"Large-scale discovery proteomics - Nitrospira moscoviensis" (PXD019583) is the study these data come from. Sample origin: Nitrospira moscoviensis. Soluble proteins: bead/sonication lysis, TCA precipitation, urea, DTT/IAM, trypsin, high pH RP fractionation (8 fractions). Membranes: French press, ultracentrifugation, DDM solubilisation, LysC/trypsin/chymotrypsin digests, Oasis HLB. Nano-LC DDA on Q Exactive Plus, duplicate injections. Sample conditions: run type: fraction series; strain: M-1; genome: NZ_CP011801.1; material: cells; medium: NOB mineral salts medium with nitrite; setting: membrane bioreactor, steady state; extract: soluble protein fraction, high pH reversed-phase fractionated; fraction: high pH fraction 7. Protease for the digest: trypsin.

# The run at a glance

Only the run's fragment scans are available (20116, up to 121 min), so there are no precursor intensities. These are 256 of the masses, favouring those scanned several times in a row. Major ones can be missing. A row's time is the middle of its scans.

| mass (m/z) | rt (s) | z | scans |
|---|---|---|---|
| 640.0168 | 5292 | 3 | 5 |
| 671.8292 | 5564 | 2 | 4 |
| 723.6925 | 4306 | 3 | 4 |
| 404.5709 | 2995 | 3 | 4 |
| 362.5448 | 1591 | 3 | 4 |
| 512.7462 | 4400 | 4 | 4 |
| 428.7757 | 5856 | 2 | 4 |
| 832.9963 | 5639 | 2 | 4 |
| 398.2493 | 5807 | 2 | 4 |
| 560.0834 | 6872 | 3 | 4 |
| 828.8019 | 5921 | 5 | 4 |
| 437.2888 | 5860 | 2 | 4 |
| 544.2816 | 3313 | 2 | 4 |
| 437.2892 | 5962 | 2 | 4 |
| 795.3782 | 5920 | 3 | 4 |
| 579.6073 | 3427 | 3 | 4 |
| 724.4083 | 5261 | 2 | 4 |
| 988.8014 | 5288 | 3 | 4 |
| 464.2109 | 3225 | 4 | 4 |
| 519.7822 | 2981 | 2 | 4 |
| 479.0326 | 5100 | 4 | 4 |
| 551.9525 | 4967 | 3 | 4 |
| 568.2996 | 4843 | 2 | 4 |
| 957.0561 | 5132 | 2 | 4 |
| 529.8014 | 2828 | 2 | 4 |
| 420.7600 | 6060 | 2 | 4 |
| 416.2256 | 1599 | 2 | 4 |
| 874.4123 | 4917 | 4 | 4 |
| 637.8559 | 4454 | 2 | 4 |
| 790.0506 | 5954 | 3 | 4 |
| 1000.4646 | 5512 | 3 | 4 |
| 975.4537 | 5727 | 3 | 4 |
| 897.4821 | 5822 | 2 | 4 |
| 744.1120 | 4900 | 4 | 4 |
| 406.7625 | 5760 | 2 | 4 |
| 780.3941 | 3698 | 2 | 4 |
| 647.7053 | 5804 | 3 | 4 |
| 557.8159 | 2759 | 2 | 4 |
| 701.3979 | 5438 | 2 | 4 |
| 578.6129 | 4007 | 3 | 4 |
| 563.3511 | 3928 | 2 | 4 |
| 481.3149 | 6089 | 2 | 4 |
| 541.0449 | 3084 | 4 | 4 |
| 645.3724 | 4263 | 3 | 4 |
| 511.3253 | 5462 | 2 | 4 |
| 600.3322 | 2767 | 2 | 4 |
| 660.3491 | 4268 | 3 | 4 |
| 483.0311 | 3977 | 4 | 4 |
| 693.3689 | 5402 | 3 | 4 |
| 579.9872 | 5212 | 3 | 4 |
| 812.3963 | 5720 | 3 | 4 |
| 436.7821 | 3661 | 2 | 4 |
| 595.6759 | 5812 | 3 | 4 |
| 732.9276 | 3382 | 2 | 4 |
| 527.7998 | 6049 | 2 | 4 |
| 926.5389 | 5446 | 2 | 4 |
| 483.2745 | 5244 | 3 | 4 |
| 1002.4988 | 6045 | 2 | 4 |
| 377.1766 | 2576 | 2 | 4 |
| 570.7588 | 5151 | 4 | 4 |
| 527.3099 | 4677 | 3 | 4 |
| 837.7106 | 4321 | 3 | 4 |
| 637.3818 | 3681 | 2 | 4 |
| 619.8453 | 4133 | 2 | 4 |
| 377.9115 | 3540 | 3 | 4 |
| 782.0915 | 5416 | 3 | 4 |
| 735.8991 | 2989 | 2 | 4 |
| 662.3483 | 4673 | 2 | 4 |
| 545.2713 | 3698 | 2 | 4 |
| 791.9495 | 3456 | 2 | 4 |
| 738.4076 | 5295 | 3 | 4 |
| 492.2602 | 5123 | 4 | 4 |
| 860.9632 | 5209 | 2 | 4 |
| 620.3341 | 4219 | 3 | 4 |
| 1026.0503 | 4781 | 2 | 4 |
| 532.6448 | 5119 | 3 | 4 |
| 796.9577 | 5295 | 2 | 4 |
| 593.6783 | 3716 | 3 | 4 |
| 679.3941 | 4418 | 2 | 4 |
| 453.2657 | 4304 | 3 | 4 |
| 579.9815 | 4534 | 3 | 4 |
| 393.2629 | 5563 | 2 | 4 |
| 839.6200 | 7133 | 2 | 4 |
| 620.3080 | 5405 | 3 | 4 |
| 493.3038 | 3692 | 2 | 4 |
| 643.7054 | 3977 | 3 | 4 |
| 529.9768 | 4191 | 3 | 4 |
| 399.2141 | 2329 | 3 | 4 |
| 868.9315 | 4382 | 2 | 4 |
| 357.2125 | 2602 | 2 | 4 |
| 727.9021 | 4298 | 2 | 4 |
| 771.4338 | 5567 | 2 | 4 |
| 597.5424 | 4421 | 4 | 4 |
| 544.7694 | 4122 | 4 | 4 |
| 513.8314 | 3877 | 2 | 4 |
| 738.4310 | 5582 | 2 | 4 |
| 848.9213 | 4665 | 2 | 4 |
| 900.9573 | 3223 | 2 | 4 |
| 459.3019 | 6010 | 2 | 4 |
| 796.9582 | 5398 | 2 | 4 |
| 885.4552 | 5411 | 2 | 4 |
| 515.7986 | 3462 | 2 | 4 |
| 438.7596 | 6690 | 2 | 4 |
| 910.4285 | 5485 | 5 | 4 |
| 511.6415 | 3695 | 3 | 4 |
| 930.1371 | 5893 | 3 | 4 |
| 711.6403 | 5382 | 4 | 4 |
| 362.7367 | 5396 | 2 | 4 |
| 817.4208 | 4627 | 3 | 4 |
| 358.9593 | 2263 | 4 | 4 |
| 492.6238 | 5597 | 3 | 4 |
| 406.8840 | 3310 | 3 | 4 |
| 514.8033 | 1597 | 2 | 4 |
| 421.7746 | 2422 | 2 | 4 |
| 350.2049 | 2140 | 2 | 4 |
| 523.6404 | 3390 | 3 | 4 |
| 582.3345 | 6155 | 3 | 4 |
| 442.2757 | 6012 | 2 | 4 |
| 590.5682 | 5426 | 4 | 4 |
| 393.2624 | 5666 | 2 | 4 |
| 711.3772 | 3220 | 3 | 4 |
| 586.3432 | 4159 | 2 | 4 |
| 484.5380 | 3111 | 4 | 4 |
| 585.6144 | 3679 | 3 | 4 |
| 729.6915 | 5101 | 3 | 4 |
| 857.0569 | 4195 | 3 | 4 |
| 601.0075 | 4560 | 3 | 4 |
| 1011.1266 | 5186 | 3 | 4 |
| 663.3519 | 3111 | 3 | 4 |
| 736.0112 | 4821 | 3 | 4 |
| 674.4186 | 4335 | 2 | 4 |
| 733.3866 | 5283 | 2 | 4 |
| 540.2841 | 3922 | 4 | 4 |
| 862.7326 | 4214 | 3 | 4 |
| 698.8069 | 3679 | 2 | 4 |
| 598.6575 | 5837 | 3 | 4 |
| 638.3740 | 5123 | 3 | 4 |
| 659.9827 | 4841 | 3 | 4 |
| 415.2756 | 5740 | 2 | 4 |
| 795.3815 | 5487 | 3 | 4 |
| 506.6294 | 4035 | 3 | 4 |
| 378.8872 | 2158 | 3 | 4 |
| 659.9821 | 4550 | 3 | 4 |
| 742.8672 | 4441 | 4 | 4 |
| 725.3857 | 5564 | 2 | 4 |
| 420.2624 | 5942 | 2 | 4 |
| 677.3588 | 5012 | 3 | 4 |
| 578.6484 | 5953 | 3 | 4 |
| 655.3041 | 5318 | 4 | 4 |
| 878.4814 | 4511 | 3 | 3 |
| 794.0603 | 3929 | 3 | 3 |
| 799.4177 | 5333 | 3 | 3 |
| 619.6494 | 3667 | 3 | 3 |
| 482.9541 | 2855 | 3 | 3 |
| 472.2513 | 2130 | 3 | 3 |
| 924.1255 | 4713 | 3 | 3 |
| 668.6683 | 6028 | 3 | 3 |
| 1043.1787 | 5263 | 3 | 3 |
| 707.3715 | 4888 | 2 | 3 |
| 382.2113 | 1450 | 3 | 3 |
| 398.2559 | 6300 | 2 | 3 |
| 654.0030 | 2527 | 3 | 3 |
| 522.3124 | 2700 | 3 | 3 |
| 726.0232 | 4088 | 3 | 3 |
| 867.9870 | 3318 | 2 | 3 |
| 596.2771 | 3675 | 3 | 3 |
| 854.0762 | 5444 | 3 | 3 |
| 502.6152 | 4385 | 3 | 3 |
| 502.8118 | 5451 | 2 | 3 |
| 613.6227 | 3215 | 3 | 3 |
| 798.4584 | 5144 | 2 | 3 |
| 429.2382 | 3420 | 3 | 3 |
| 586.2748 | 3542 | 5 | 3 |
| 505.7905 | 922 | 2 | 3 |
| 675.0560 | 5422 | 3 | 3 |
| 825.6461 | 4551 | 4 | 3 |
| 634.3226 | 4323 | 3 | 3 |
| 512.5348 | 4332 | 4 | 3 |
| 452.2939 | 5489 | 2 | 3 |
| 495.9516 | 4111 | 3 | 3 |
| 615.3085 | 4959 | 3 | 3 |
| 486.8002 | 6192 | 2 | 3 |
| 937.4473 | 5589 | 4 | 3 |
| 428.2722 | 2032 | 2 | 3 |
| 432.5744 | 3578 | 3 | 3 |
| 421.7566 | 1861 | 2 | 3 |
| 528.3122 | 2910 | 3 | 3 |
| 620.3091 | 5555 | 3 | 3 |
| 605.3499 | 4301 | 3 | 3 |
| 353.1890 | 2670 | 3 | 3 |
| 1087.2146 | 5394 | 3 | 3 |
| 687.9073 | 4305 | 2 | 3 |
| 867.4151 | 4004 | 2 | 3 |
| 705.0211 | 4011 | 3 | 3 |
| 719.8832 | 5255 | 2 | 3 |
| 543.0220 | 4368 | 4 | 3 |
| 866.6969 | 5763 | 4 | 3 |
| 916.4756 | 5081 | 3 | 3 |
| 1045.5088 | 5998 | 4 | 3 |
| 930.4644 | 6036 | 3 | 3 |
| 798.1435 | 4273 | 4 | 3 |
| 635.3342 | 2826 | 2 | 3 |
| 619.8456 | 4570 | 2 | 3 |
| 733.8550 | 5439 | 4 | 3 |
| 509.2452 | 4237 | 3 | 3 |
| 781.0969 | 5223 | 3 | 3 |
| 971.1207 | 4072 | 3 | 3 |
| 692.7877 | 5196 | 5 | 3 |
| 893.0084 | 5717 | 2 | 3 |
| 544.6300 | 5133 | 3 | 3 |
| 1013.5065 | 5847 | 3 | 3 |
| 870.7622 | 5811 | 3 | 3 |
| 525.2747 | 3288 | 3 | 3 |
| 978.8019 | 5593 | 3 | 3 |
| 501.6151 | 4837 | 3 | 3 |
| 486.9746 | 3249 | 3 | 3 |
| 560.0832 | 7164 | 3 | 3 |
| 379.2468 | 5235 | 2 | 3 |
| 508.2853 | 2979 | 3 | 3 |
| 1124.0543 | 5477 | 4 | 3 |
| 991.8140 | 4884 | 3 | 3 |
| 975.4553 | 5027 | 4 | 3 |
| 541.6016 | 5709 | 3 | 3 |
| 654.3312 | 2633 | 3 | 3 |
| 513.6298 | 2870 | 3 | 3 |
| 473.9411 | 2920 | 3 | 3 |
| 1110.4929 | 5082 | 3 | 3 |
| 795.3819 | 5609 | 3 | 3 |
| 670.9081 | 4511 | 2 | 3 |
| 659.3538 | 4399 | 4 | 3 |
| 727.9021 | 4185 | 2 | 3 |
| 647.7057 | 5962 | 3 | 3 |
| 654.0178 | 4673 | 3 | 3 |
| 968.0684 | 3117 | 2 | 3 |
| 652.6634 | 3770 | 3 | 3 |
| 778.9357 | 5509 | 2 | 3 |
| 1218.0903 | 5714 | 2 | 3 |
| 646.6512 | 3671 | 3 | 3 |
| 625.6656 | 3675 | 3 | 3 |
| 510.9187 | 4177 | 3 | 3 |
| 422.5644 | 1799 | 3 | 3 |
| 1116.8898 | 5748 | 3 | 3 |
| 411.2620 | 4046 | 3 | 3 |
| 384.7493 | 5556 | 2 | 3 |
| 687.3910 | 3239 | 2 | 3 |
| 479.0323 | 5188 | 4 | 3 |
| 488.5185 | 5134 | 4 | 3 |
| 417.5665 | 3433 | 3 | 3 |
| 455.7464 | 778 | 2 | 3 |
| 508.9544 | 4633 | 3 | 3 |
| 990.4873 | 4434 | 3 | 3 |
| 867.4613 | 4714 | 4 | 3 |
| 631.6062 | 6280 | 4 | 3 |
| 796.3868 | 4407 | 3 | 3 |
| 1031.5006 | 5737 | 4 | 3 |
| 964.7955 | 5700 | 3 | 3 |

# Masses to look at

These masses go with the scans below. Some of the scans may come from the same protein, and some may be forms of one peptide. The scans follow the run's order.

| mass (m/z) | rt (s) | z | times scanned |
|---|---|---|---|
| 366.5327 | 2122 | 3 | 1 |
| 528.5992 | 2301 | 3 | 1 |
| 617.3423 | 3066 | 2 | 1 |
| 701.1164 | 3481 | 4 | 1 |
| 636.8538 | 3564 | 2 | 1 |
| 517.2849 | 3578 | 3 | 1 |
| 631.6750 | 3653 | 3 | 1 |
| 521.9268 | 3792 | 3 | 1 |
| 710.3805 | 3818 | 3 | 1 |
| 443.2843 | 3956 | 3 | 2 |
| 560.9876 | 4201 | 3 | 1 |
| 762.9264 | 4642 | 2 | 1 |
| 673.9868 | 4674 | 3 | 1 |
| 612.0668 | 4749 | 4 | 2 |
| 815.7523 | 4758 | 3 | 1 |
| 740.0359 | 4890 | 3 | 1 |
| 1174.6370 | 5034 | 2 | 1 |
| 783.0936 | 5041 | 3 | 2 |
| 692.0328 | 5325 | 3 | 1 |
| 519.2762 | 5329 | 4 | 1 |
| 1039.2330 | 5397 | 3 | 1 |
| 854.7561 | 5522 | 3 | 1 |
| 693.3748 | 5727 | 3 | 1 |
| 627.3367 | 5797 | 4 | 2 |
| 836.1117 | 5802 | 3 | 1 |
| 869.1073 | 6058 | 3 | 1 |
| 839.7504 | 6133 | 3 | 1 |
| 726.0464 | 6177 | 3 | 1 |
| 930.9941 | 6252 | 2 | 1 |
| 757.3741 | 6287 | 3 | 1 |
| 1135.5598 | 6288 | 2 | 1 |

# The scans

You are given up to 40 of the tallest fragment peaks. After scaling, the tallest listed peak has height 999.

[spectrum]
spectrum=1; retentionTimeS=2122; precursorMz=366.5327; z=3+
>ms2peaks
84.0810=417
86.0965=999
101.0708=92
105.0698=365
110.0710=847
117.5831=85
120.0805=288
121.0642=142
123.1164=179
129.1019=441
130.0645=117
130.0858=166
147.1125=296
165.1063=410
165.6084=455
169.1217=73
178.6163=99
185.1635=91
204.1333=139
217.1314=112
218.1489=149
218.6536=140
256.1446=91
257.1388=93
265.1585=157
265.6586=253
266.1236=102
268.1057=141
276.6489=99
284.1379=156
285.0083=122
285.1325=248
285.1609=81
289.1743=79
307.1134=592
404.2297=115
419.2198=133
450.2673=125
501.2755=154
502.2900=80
Peak identities:
imm. L/I	86.0965
imm. H	110.0710
y1-H2O	129.1019
imm. K-NH3	84.0810
y1	147.1125
imm. F	120.0805
y1-NH3	130.0858
y4	501.2755
y2	218.1489
y7++	419.2198
y3	404.2297
imm. Q	101.0708
Peptide: LFHQAPWAK (prob. 0.99)

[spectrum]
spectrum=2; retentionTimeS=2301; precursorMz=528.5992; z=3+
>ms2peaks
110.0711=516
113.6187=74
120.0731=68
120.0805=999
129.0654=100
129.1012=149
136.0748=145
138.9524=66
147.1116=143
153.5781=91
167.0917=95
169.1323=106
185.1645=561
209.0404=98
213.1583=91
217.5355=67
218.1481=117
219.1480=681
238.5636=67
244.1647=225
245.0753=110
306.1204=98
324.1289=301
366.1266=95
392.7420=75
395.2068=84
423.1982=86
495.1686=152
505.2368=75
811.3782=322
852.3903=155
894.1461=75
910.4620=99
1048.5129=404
Peak identities:
imm. F	120.0805
a2	185.1645
imm. H	110.0711
y9	1048.5129
internal EGH	324.1289
y2	244.1647
y7	852.3903
y1-H2O	129.1012
y1	147.1116
internal EGH-H2O	306.1204
b2	213.1583
internal VEGH	423.1982
y4	505.2368
Peptide: LVEGHPVFEAC(cam)TPK (prob. 0.90)

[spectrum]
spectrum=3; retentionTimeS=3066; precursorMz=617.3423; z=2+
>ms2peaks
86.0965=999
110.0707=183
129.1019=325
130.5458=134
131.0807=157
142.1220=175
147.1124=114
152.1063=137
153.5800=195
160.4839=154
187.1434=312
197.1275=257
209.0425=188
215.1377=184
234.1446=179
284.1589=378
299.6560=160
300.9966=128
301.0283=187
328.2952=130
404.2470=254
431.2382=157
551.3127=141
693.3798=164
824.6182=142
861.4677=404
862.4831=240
Peak identities:
imm. L/I	86.0965
y9	861.4677
b3-H2O	284.1589
y1-H2O	129.1019
a2	187.1434
b2-H2O	197.1275
y4	404.2470
b2	215.1377
y2	234.1446
y7	693.3798
y9++	431.2382
y5	551.3127
y1	147.1124
Peptide: LTSAPAAAFGLSK (prob. 0.99)

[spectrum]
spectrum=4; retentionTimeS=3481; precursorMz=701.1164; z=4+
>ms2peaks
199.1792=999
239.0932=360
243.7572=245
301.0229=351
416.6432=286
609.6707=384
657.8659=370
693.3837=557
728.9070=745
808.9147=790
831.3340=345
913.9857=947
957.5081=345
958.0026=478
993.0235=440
Peak identities:
a2	199.1792
y18++	913.9857
y16++	808.9147
y15++	728.9070
y14++	693.3837
y19++ 13C	958.0026
y20++	993.0235
y18+++	609.6707
y13++	657.8659
y19++	957.5081
Peptide: LIESC(cam)LTASPLC(cam)AAGPVRPVPHSAAAR (prob. 0.90)

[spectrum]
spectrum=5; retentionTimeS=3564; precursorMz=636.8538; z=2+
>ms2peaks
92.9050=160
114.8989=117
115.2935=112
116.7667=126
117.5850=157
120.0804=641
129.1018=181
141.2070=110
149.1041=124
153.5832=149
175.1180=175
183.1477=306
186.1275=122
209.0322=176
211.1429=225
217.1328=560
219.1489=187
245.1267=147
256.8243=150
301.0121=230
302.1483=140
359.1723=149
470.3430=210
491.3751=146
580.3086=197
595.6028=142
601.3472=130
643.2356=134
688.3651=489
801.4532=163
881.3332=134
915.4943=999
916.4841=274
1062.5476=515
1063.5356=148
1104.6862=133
Peak identities:
y9	915.4943
imm. F	120.0804
internal PF-CO	217.1328
y6	688.3651
a2	183.1477
b2	211.1429
y11++	580.3086
y1	175.1180
y7	801.4532
internal PFGG	359.1723
internal PF	245.1267
internal PFG	302.1483
Peptide: IPFGGISANQLR (prob. 0.99)

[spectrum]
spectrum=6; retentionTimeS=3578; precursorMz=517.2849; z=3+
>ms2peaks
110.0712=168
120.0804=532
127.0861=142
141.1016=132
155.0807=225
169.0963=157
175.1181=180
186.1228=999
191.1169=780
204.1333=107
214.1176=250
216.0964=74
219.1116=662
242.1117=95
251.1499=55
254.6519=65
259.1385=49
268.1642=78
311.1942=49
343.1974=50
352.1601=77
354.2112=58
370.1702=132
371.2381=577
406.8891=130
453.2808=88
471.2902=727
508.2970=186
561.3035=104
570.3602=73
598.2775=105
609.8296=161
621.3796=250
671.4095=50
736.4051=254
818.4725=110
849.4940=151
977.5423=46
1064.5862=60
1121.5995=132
Peak identities:
y3++	186.1228
a2	191.1169
b2	219.1116
y3	371.2381
imm. F	120.0804
y6	736.4051
y5	621.3796
internal PG	155.0807
y4	508.2970
y1	175.1181
imm. H	110.0712
y11++	609.8296
y7	849.4940
internal PG-CO	127.0861
internal PGSQ	370.1702
y10	1121.5995
y11+++	406.8891
internal PGSQID	598.2775
y10++	561.3035
internal PGS	242.1117
internal LPG	268.1642
internal SQ	216.0964
y4++	254.6519
y9	1064.5862
y3-NH3	354.2112
internal LH	251.1499
y5++	311.1942
y8	977.5423
Peptide: AFLPGSQIDLHPVR (prob. 0.99)
Likely interfering peptide: NVFTVPGIGK [z=2] - y2 204.1333, b2 214.1176, y5 471.2902, y6 570.3602, y7 671.4095, y8 818.4725

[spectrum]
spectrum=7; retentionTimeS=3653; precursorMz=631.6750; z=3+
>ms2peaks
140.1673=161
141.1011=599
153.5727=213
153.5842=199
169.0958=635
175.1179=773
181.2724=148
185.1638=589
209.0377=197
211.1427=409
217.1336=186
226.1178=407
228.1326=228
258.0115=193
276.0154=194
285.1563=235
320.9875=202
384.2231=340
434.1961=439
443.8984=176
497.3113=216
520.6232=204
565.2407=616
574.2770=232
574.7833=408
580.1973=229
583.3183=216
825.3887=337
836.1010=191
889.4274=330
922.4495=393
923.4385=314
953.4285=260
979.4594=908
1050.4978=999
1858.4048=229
Peak identities: no assignments
Peptide: unassigned
Part of the spectrum fits: IPAGPFLMGSDR [z=2] - y1 175.1179, b2 211.1427, y4 434.1961, y5 565.2407, y7 825.3887, y8 922.4495, y10 1050.4978

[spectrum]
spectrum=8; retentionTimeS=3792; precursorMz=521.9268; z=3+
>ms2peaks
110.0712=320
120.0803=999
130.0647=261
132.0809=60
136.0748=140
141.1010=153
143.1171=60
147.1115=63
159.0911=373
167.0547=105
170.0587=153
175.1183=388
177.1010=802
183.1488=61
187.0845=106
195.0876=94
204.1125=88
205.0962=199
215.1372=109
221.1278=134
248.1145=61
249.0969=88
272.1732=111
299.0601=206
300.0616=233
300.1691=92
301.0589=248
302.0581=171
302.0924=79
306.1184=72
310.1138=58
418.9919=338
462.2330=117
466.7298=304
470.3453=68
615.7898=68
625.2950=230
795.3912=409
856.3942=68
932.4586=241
Peak identities:
imm. F	120.0803
a2	177.1010
y7	795.3912
y1	175.1183
imm. W	159.0911
imm. H	110.0712
y8++	466.7298
y8	932.4586
y5	625.2950
b2	205.0962
imm. Y	136.0748
y4	462.2330
b2-H2O	187.0845
internal HG	195.0876
b3-H2O	300.1691
Peptide: GFLWQHGLYATDR (prob. 0.99)

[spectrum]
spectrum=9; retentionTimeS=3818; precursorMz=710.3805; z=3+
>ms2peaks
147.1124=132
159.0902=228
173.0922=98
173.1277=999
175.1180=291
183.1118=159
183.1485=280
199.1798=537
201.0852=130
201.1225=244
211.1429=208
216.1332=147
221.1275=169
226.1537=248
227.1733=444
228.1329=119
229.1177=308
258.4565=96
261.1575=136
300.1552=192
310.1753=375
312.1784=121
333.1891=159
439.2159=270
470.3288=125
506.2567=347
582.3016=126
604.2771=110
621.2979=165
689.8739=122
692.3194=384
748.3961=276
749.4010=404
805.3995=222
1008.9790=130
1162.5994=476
Peak identities: no assignments
Peptide: none found

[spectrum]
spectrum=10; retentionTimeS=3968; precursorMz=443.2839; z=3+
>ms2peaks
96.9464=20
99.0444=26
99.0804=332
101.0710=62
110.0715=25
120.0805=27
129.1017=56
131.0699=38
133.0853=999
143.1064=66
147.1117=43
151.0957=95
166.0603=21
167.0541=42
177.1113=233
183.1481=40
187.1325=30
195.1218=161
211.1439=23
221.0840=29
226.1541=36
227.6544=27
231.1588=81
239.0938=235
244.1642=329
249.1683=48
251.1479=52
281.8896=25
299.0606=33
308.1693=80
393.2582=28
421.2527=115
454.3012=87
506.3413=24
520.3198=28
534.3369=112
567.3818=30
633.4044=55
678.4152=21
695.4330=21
Peak identities:
y2	244.1642
b4	421.2527
b5	534.3369
y4	454.3012
b3	308.1693
imm. Q	101.0710
y1-H2O	129.1017
b6	633.4044
b2	251.1479
y1	147.1117
y2-H2O	226.1541
y5	567.3818
a4	393.2582
y4++	227.6544
imm. H	110.0715
a5	506.3413
y6	695.4330
y6-NH3	678.4152
Peptide: IHGILVQLPLPK (prob. 0.99)

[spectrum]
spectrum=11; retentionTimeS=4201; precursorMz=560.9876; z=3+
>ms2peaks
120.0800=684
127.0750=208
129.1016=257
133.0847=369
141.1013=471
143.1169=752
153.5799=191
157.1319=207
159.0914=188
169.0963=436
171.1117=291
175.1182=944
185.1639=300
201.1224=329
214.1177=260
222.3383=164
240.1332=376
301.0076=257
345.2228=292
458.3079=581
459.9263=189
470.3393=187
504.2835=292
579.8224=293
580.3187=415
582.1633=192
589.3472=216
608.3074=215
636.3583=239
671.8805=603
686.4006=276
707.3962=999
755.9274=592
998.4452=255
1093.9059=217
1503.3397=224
Peak identities:
y12++	707.3962
y1	175.1182
a2	143.1169
y11++	671.8805
y13++	755.9274
y9++ 13C	580.3187
internal PAA	240.1332
y9++	579.8224
y13+++	504.2835
b2	171.1117
y10++	636.3583
Peptide: AVPAAISHLIDVYRR (prob. 0.90)
Likely interfering peptide: VEELHEFNPMLGLR [z=3] - y3 345.2228, y4 458.3079, y5 589.3472, y6 686.4006

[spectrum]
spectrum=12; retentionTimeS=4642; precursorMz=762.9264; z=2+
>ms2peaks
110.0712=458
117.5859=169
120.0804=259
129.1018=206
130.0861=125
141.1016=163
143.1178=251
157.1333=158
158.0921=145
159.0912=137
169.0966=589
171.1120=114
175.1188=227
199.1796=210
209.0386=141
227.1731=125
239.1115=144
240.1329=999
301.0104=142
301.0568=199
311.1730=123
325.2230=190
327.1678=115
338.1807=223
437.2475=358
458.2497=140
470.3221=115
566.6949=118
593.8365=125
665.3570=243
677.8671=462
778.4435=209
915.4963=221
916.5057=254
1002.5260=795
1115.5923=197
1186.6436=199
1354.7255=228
Relative to scan 11, the neutral mass is about 156.10 Da lighter. Recurring here: scan 11's b2 and y1. Shifted by that mass, divided by the ion's charge: scan 11's y11++ to 593.8365 (y10++ here), y13++ to 677.8671 (y12++ here).
Peak identities:
internal PAA	240.1329
y8	1002.5260
internal PA	169.0966
y12++	677.8671
imm. H	110.0712
y3	437.2475
y7 13C	916.5057
a2	143.1178
y5	665.3570
y12	1354.7255
y1	175.1188
y2	338.1807
y7	915.4963
internal LI-CO	199.1796
y6	778.4435
y10	1186.6436
y9	1115.5923
internal PA-CO	141.1016
y1-NH3	158.0921
y7++	458.2497
y10++	593.8365
internal LI	227.1731
b2	171.1120
Peptide: AVPAAISHLIDVYR (prob. 0.99)

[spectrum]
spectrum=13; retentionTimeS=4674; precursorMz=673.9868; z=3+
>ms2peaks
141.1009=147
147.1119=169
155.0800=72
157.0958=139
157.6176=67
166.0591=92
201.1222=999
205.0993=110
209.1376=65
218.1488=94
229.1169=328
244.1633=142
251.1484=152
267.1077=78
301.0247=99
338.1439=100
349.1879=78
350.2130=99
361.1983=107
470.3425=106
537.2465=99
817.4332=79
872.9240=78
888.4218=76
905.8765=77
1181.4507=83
Peak identities:
a2	201.1222
b2	229.1169
y1	147.1119
internal AHE	338.1439
y5	537.2465
y2	218.1488
y3	349.1879
internal HE	267.1077
Peptide: DIATMAHELGHAVHGMMAK (prob. 0.90)

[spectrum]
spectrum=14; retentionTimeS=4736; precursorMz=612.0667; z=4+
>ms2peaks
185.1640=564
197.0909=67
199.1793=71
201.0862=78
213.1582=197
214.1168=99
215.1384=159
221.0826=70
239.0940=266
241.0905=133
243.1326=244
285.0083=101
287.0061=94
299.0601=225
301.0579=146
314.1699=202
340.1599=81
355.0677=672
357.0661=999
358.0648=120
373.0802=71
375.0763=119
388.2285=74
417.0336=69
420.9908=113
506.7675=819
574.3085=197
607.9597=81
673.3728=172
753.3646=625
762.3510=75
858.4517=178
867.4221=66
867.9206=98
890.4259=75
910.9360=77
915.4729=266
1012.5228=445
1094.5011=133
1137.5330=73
Peak identities:
y6	753.3646
a2	185.1640
internal LEA	314.1699
b2	213.1582
y9	1094.5011
y15++ 13C	867.9206
y16++	910.9360
y13++	762.3510
y7	890.4259
y15++	867.4221
Peptide: VILEAVSPLKDADGFHPYNFGR (prob. 0.90)

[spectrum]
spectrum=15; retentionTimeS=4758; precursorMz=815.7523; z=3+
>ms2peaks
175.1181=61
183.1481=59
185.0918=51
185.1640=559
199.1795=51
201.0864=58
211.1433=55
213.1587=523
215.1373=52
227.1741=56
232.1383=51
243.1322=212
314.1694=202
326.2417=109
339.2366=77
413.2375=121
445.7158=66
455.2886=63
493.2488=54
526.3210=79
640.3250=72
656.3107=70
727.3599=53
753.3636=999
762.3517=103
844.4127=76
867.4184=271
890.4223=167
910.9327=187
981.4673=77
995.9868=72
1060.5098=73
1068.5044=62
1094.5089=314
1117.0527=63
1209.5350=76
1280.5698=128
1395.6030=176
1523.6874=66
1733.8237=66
The same neutral mass as scan 14, at another charge and at about the same time. Shared peaks include that scan's b2, y6, y7, y9, y13++, y15++ and y16++.
Peak identities:
y6	753.3636
a2	185.1640
b2	213.1587
y9	1094.5089
y15++	867.4184
internal LE	243.1322
internal LEA	314.1694
y16++	910.9327
y12	1395.6030
y7	890.4223
y11	1280.5698
internal LEAV	413.2375
b3	326.2417
y13++	762.3517
b5	526.3210
internal PLK	339.2366
y10	1209.5350
y19++	1060.5098
y18++	995.9868
internal PLKDAD	640.3250
y5	656.3107
y13	1523.6874
y15	1733.8237
y7++	445.7158
y20++	1117.0527
b4	455.2886
y1	175.1181
internal PL-CO	183.1481
internal EA	201.0864
internal IL	227.1741
internal PL	211.1433
y4	493.2488
internal LE-CO	215.1373
internal SP	185.0918
internal IL-CO	199.1795
y2	232.1383
Peptide: VILEAVSPLKDADGFHPYNFGR (prob. 0.99)

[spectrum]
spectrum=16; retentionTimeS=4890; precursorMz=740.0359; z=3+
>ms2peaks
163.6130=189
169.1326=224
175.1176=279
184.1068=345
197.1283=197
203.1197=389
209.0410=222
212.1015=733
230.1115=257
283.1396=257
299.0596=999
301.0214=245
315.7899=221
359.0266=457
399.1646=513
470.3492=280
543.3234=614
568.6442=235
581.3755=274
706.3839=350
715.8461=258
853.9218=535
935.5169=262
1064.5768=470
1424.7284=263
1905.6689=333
Peak identities:
b2-H2O	212.1015
y5	543.3234
y14++	853.9218
internal PWD	399.1646
y9	1064.5768
y6	706.3839
y1	175.1176
y8	935.5169
b2	230.1115
b3-H2O	283.1396
Peptide: QTAPNPWDMIETKYPIGTR (prob. 0.90)

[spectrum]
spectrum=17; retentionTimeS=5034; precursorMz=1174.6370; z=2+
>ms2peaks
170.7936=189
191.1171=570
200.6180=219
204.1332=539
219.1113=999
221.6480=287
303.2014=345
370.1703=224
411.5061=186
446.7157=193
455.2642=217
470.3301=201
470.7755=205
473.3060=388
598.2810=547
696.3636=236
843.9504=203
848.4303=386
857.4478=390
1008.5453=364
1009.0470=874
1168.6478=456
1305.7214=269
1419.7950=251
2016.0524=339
Peak identities:
b2	219.1113
y19++ 13C	1009.0470
a2	191.1171
internal PGSQID	598.2810
y2	204.1332
y5	473.3060
y19++	1008.5453
y3	303.2014
y12	1305.7214
internal PVRDLD	696.3636
internal PGSQ	370.1703
Peptide: AFLPGSQIDLHPVRDLDGLVGK selected as M+1 (prob. 0.90)

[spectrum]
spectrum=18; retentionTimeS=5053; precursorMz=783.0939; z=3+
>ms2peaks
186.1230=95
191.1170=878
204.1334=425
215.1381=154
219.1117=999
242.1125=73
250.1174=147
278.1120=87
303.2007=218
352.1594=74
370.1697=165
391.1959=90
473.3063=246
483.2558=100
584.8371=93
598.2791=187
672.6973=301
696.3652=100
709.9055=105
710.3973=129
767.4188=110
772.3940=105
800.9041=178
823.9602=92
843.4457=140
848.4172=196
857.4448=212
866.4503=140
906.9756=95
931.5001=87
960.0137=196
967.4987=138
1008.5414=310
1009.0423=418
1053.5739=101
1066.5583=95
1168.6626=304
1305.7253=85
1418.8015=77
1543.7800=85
Compared with scan 6, this peptide measures about 797.43 Da heavier. Recurring here: that scan's b2. Moved by the same mass, divided by the ion's charge: that scan's y3 to 1168.6626 (y11 here), y3++ to 584.8371 (y11++ here), y4 to 1305.7253 (y12 here), y5 to 1418.8015 (y13 here), y5++ to 709.9055 (y13++ here).
Peak identities:
b2	219.1117
a2	191.1170
y2	204.1334
y19++ 13C	1009.0423
y19++	1008.5414
y11	1168.6626
y19+++	672.6973
y5	473.3063
y3	303.2007
y18++	960.0137
internal PGSQID	598.2791
internal PGSQ	370.1697
y14++	767.4188
y13++	709.9055
internal PVRDLD	696.3652
internal PGSQI	483.2558
y2-H2O	186.1230
y11++	584.8371
y15++	823.9602
y17++	931.5001
y12	1305.7253
y13	1418.8015
internal PGS	242.1125
Peptide: AFLPGSQIDLHPVRDLDGLVGK (prob. 0.99)

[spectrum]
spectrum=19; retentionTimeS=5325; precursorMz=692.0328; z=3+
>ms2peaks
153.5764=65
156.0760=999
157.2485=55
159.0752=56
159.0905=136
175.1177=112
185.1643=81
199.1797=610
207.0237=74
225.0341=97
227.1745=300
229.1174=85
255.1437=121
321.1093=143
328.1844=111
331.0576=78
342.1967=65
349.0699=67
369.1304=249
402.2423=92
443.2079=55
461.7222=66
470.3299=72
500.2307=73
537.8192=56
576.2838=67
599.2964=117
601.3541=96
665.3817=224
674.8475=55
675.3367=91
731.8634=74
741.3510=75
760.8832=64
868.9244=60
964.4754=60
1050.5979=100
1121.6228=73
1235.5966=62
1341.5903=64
Peak identities:
y1	156.0760
a2	199.1797
b2	227.1745
imm. W	159.0905
y2	255.1437
y6	599.2964
internal IDV	328.1844
internal ID	229.1174
y5	500.2307
y13++	760.8832
y4	443.2079
Peptide: LLIDVIDDRHWVVGGMVH (prob. 0.90)

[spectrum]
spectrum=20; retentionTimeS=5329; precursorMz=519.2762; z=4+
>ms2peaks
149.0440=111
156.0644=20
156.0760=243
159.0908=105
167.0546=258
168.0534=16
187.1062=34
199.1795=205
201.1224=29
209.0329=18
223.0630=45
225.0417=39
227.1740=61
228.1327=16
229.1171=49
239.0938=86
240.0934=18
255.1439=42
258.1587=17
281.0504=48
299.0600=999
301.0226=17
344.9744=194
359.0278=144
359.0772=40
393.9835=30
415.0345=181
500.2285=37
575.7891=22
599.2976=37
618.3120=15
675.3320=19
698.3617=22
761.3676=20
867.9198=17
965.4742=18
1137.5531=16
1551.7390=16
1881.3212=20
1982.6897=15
Same neutral mass as scan 19, in a different charge state and at about the same time. Shared peaks include that scan's b2, y1, y2, y5 and y6.
Peak identities:
y1	156.0760
a2	199.1795
imm. W	159.0908
b2	227.1740
y2	255.1439
y5	500.2285
y6	599.2976
y7	698.3617
y15++	867.9198
Peptide: LLIDVIDDRHWVVGGMVH (prob. 0.90)

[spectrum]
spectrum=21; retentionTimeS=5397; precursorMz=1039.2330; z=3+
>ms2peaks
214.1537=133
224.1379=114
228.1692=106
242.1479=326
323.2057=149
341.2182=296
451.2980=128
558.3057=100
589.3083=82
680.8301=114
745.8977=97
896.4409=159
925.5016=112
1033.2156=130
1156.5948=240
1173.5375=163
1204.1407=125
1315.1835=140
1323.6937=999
Peak identities:
y25++	1323.6937
b2	242.1479
b3	341.2182
y11	1156.5948
b3-H2O	323.2057
y25-NH3++	1315.1835
a2	214.1537
prec-NH3+++	1033.2156
b4-H2O	451.2980
b2-H2O	224.1379
y26+++	925.5016
internal VK	228.1692
Peptide: QLVKPGSPVLVMDLLRPDSPEAAQAIVDR selected as M+1 (prob. 0.60)

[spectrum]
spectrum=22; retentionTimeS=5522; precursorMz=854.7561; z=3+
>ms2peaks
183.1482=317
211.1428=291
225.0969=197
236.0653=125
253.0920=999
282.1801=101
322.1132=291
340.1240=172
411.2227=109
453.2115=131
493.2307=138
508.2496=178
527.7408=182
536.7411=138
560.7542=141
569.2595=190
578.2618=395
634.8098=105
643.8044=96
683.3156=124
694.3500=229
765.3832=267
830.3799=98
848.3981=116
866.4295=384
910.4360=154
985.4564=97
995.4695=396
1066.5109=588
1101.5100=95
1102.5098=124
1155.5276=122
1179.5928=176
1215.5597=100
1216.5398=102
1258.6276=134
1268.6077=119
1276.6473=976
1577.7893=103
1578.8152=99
Peak identities:
b2	253.0920
y12	1276.6473
y10	1066.5109
y9	995.4695
b10-H2O++	578.2618
y8	866.4295
internal LP-CO	183.1482
b3-H2O	322.1132
internal LP	211.1428
y7	765.3832
y6	694.3500
a2	225.0969
b9-H2O++	527.7408
y4	508.2496
y11	1179.5928
b3	340.1240
b8++	493.2307
b9++	536.7411
y12-H2O	1258.6276
b4	453.2115
b6-H2O	683.3156
b10-H2O	1155.5276
b11-H2O	1268.6077
b7	848.3981
internal PLAE	411.2227
b11-H2O++	634.8098
y15	1577.7893
internal PLA	282.1801
b7-H2O	830.3799
b8	985.4564
b11++	643.8044
Peptide: DHSIFTFHSTLPLAETASVFGER (prob. 0.99)

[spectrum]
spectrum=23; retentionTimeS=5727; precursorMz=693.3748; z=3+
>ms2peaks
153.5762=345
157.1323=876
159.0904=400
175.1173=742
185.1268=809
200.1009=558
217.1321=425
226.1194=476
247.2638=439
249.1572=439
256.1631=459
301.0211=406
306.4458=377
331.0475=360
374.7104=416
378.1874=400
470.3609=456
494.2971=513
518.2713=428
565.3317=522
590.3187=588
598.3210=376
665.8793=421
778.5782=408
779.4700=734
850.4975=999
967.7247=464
Peak identities:
y8	850.4975
a2	157.1323
b2	185.1268
y7	779.4700
y5	565.3317
y4	494.2971
b3	256.1631
b6	598.3210
Peptide: ALAQVDSSQGSALATLATFVK (prob. 0.90)

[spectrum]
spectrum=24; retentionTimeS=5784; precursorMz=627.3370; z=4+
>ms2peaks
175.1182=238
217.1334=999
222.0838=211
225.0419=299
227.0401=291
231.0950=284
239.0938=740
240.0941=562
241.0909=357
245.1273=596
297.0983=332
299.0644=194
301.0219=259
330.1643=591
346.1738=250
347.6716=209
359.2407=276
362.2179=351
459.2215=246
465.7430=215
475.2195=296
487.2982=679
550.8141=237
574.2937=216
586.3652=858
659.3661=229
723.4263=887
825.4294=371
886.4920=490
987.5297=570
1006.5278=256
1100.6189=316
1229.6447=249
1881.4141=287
Peak identities:
internal PF-CO	217.1334
y6	723.4263
y5	586.3652
y4	487.2982
internal PF	245.1273
internal TEV	330.1643
y8	987.5297
y7	886.4920
y13++	825.4294
y6++	362.2179
y9	1100.6189
internal PFTE	475.2195
internal TE	231.0950
y3	359.2407
internal PFT	346.1738
y10	1229.6447
y1	175.1182
y9++	550.8141
Peptide: GIPFTEVLKEYELTYHVQLAR (prob. 0.99)

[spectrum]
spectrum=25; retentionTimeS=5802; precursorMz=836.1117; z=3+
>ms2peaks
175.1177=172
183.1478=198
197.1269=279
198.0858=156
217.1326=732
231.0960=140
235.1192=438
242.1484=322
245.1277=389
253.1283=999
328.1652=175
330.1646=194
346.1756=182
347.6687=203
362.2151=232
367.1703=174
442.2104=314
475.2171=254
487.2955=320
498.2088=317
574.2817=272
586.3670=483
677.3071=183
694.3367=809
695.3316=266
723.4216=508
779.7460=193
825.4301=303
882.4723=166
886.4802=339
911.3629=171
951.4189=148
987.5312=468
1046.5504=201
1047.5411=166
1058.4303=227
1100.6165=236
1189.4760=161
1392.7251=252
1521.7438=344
The same neutral mass as scan 24, in a different charge state and at about the same time. The peaks in common include scan 24's y4, y5, y6, y6++, y7, y8, y9 and y13++.
Peak identities:
y6	723.4216
y5	586.3670
y8	987.5312
y7	886.4802
y4	487.2955
y13++	825.4301
internal PFTEV	574.2817
internal PFTE	475.2171
y11	1392.7251
y9	1100.6165
y6++	362.2151
y17++	1046.5504
internal TEV	330.1646
internal PFT	346.1756
internal PFT-H2O	328.1652
y1	175.1177
Peptide: GIPFTEVLKEYELTYHVQLAR (prob. 0.99)

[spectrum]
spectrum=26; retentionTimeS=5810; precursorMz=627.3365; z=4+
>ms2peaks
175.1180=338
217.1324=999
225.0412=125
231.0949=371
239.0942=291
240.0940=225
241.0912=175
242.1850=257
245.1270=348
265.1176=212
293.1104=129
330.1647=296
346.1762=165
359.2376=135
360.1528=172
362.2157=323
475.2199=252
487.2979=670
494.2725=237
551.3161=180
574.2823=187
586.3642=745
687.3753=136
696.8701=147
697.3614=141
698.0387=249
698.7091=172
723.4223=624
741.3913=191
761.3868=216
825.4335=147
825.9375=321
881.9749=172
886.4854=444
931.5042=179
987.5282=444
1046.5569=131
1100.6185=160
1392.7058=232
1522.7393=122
The same precursor as scan 24 and at about the same time. Recurring here: that scan's y4, y5, y6, y6++, y7, y8, y9 and y13++.
Peak identities:
internal PF-CO	217.1324
y5	586.3642
y4	487.2979
y6	723.4223
y8	987.5282
y7	886.4854
internal TE	231.0949
internal PF	245.1270
y1	175.1180
y6++	362.2157
internal TEV	330.1647
internal LK	242.1850
internal PFTE	475.2199
y17+++	698.0387
y8++	494.2725
y11	1392.7058
y12++	761.3868
internal TY	265.1176
internal PFTEV	574.2823
y15++	931.5042
y14++	881.9749
internal PFT	346.1762
y9	1100.6185
y13++	825.4335
y11++	696.8701
y3	359.2376
y17++	1046.5569
internal EY	293.1104
Peptide: GIPFTEVLKEYELTYHVQLAR (prob. 0.99)

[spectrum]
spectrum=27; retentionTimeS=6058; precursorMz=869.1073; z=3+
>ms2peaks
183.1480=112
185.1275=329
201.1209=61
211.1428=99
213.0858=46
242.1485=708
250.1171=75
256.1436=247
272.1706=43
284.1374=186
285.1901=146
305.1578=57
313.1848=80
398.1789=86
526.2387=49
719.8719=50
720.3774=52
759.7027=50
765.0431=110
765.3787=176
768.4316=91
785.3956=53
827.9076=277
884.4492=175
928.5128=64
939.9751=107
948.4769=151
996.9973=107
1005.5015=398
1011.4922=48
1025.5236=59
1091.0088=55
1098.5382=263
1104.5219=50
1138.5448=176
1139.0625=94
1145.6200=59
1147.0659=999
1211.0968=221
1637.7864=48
Peak identities:
y18++	1147.0659
b3	242.1485
y16++	1005.5015
b2	185.1275
y13++	827.9076
y17++	1098.5382
internal PW-CO	256.1436
y20++	1211.0968
internal PW	284.1374
y18-NH3++	1138.5448
y14++	884.4492
y15++	948.4769
a4	285.1901
y6	768.4316
internal PWN	398.1789
b4	313.1848
internal LS	201.1209
y2-NH3	305.1578
y11++ 13C	720.3774
y11++	719.8719
internal PWNQ	526.2387
y13-NH3	1637.7864
Peptide: ALGAPWNQLSEQERQEFVSLFR (prob. 0.99)

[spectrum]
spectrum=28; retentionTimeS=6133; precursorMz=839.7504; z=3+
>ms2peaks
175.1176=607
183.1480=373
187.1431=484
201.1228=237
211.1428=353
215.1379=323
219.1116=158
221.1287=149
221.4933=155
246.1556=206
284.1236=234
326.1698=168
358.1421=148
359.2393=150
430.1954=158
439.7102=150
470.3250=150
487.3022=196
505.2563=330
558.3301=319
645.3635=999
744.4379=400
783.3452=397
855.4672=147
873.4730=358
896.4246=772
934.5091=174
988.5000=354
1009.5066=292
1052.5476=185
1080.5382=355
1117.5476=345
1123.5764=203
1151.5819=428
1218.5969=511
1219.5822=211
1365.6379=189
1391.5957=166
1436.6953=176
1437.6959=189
Peak identities:
y6	645.3635
b7	896.4246
y1	175.1176
y11	1218.5969
b10	1151.5819
y7	744.4379
b6	783.3452
y8	873.4730
b9	1080.5382
y9	988.5000
y10	1117.5476
b8++	505.2563
y5	558.3301
b8	1009.5066
internal SL	201.1228
y2	246.1556
y4	487.3022
y12	1365.6379
y13 13C	1437.6959
a9	1052.5476
y13	1436.6953
internal AF	219.1116
b7-H2O++	439.7102
y3	359.2393
y8-H2O	855.4672
Peptide: RDFYNSLLAAFTEDEVSAQLAR selected as M+1 (prob. 0.99)

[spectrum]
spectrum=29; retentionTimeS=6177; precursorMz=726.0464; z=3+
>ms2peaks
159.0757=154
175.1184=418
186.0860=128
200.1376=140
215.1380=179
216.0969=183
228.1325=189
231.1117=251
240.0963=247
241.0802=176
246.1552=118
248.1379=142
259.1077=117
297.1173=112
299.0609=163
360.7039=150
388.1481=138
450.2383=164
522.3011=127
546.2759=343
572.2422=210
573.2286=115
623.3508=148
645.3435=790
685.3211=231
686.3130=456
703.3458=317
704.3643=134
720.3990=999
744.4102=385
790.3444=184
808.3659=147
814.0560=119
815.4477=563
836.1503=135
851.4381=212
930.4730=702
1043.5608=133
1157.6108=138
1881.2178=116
Peak identities:
y5	645.3435
y8	930.4730
y7	815.4477
b6-NH3	686.3130
y1	175.1184
y6	744.4102
y4	546.2759
b6	703.3458
b6-H2O	685.3211
b5-H2O	572.2422
internal NI	228.1325
internal TN	216.0969
internal IT	215.1380
a2	248.1379
internal NI-CO	200.1376
b3-NH3	388.1481
y10	1157.6108
y9	1043.5608
internal AN	186.0860
y2	246.1552
b2-NH3	259.1077
b5-NH3	573.2286
Peptide: QFEANIITTNLDAVVNWAR selected as M+1 (prob. 0.99)

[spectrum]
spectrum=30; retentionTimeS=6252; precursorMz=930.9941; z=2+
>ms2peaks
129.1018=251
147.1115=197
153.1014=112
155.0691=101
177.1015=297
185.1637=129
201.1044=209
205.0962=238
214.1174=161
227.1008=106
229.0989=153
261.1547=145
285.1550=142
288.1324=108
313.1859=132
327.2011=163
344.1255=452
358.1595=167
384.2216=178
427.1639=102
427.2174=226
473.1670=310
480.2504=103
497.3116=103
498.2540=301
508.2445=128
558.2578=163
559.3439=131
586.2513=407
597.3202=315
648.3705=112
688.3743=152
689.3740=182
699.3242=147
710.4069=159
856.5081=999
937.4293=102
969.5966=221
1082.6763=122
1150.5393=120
Peak identities:
y8	856.5081
internal PMD	344.1255
internal PMDEL	586.2513
internal PSIEAV	597.3202
internal PMDE	473.1670
internal PSIEA	498.2540
a2	177.1015
y1-H2O	129.1018
b2	205.0962
internal PSIE	427.2174
y9	969.5966
y1	147.1115
internal DEL	358.1595
y5	559.3439
y10	1082.6763
b3-H2O	288.1324
Peptide: GFTPMDELIPSIEAVIK selected as M+1 (prob. 0.90)

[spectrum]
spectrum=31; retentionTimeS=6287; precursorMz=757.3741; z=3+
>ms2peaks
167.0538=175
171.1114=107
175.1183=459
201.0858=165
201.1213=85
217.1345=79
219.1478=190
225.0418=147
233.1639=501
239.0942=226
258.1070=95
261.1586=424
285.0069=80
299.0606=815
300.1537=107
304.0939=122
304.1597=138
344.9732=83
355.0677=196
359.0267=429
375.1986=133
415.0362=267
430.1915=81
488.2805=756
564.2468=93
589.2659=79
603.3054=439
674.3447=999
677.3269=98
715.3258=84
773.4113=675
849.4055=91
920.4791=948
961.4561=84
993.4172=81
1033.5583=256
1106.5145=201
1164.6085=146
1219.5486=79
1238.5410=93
Peak identities:
y6	674.3447
y8	920.4791
y4	488.2805
y7	773.4113
a2	233.1639
y1	175.1183
y5	603.3054
b2	261.1586
y9	1033.5583
b10	1106.5145
internal AE	201.0858
y10	1164.6085
y2	304.1597
y3	375.1986
internal MGD	304.0939
internal VA	171.1114
internal ADL	300.1537
b6	677.3269
internal EQ	258.1070
b5	564.2468
b8	849.4055
internal TAEQ	430.1915
b11-H2O	1219.5486
Peptide: LFMGDITAEQMLFVADLAER (prob. 0.99)

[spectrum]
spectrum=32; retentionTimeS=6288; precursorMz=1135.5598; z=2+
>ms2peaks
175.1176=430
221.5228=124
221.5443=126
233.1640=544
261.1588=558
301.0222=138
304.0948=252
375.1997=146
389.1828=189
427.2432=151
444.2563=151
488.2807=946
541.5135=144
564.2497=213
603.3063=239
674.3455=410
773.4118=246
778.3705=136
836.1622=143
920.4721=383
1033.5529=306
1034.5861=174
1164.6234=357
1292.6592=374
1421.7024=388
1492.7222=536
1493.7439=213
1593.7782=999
Same neutral mass as scan 31, at another charge and at about the same time. Recurring here: scan 31's y3, y4, y5, y6, y7, y8, y9 and y10.
Peak identities:
y14	1593.7782
y4	488.2807
b2	261.1588
a2	233.1640
y13	1492.7222
y1	175.1176
y6	674.3455
y12	1421.7024
y8	920.4721
y11	1292.6592
y10	1164.6234
y9	1033.5529
internal MGD	304.0948
y7	773.4118
y5	603.3063
b5	564.2497
y3	375.1997
b7	778.3705
Peptide: LFMGDITAEQMLFVADLAER (prob. 0.99)

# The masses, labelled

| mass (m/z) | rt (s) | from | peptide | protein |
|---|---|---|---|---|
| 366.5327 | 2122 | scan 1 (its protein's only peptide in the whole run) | LFHQAPWAK | N-acetyltransferase, GCN5-related (A0A0K2G712) (rests on one peptide) |
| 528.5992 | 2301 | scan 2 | LVEGHPVFEAC(cam)TPK | folD |
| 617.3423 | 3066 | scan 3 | LTSAPAAAFGLSK | pyrC |
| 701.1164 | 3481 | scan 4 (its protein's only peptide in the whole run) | LIESC(cam)LTASPLC(cam)AAGPVRPVPHSAAAR | waaA (rests on one peptide) |
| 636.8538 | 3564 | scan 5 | IPFGGISANQLR | Putative Sulfite reductase, contains SirA-like domain (A0A0K2G838) |
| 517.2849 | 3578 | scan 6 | AFLPGSQIDLHPVR | rpsA |
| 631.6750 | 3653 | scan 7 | unlabelled | - |
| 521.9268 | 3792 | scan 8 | GFLWQHGLYATDR | GspL periplasmic domain-containing protein (A0A0K2GC50) |
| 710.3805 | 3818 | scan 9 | unlabelled | - |
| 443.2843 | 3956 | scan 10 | IHGILVQLPLPK | folD |
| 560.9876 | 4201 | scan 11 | AVPAAISHLIDVYRR | Putative Sulfite reductase, contains SirA-like domain (A0A0K2G838) |
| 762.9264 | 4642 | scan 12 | AVPAAISHLIDVYR | Putative Sulfite reductase, contains SirA-like domain (A0A0K2G838) |
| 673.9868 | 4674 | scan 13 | DIATMAHELGHAVHGMMAK | Putative Oligoendopeptidase F (A0A0K2GGB6) |
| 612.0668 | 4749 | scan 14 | VILEAVSPLKDADGFHPYNFGR | folD |
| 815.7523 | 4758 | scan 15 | VILEAVSPLKDADGFHPYNFGR | folD |
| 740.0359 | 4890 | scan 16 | QTAPNPWDMIETKYPIGTR | rpsA |
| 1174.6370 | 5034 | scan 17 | AFLPGSQIDLHPVRDLDGLVGK selected as M+1 | rpsA |
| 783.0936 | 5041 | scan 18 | AFLPGSQIDLHPVRDLDGLVGK | rpsA |
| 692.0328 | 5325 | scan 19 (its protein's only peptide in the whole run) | LLIDVIDDRHWVVGGMVH | Methyltransferase domain-containing protein (A0A0K2GAA0) (rests on one peptide) |
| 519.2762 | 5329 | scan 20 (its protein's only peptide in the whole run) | LLIDVIDDRHWVVGGMVH | Methyltransferase domain-containing protein (A0A0K2GAA0) (rests on one peptide) |
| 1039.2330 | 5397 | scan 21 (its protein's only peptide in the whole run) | QLVKPGSPVLVMDLLRPDSPEAAQAIVDR selected as M+1 (uncertain) | Methyltransferase domain-containing protein (A0A0K2GAA0), if the peptide is right (rests on one peptide) |
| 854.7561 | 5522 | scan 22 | DHSIFTFHSTLPLAETASVFGER | Putative Oligoendopeptidase F (A0A0K2GGB6) |
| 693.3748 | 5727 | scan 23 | ALAQVDSSQGSALATLATFVK | GspL periplasmic domain-containing protein (A0A0K2GC50) |
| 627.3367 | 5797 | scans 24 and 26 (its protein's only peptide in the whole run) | GIPFTEVLKEYELTYHVQLAR | Uncharacterized protein (A0A0K2GC16) (rests on one peptide) |
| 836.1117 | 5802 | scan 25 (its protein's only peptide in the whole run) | GIPFTEVLKEYELTYHVQLAR | Uncharacterized protein (A0A0K2GC16) (rests on one peptide) |
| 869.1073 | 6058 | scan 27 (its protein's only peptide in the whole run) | ALGAPWNQLSEQERQEFVSLFR | Putative ABC transporter, auxiliary component, ATP-dependent toluene efflux transporter (A0A0K2G898) (rests on one peptide) |
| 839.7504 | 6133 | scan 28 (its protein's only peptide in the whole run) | RDFYNSLLAAFTEDEVSAQLAR selected as M+1 | Methyltransferase domain-containing protein (A0A0K2GAA0) (rests on one peptide) |
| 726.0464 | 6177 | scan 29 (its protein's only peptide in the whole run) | QFEANIITTNLDAVVNWAR selected as M+1 | nuoB (rests on one peptide) |
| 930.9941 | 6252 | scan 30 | GFTPMDELIPSIEAVIK selected as M+1 | Putative Sulfite reductase, contains SirA-like domain (A0A0K2G838) |
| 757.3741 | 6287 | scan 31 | LFMGDITAEQMLFVADLAER | Putative Sulfite reductase, contains SirA-like domain (A0A0K2G838) |
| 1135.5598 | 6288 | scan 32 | LFMGDITAEQMLFVADLAER | Putative Sulfite reductase, contains SirA-like domain (A0A0K2G838) |

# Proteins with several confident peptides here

- Scans 2, 10, 14 and 15: 3 peptides of Bifunctional protein FolD (folD, A0A0K2G8C4). These scans cover residues 92-103 and 109-144 of its 286 residues.
- Scans 5, 11, 12, 30, 31 and 32: 5 peptides of Putative Sulfite reductase, contains SirA-like domain (NITMOv2_0334, A0A0K2G838). These scans cover residues 69-80, 230-246, 357-376 and 523-537 of its 832 residues.
- Scans 6, 16, 17 and 18: 3 peptides of Small ribosomal subunit protein bS1 (rpsA, A0A0K2G782). These scans cover residues 137-158 and 356-374 of its 569 residues.
- Scans 8 and 23: 2 peptides of GspL periplasmic domain-containing protein (NITMOv2_2113, A0A0K2GC50). These scans cover residues 58-70 and 434-454 of its 526 residues.
- Scans 13 and 22: 2 peptides of Putative Oligoendopeptidase F (NITMOv2_3603, A0A0K2GGB6). These scans cover residues 390-431 of its 603 residues.
- Scans 19, 20 and 28: 2 peptides of Methyltransferase domain-containing protein (NITMOv2_1081, A0A0K2GAA0). These scans cover residues 175-196 and 202-219 of its 219 residues. Scan 21 may belong here too.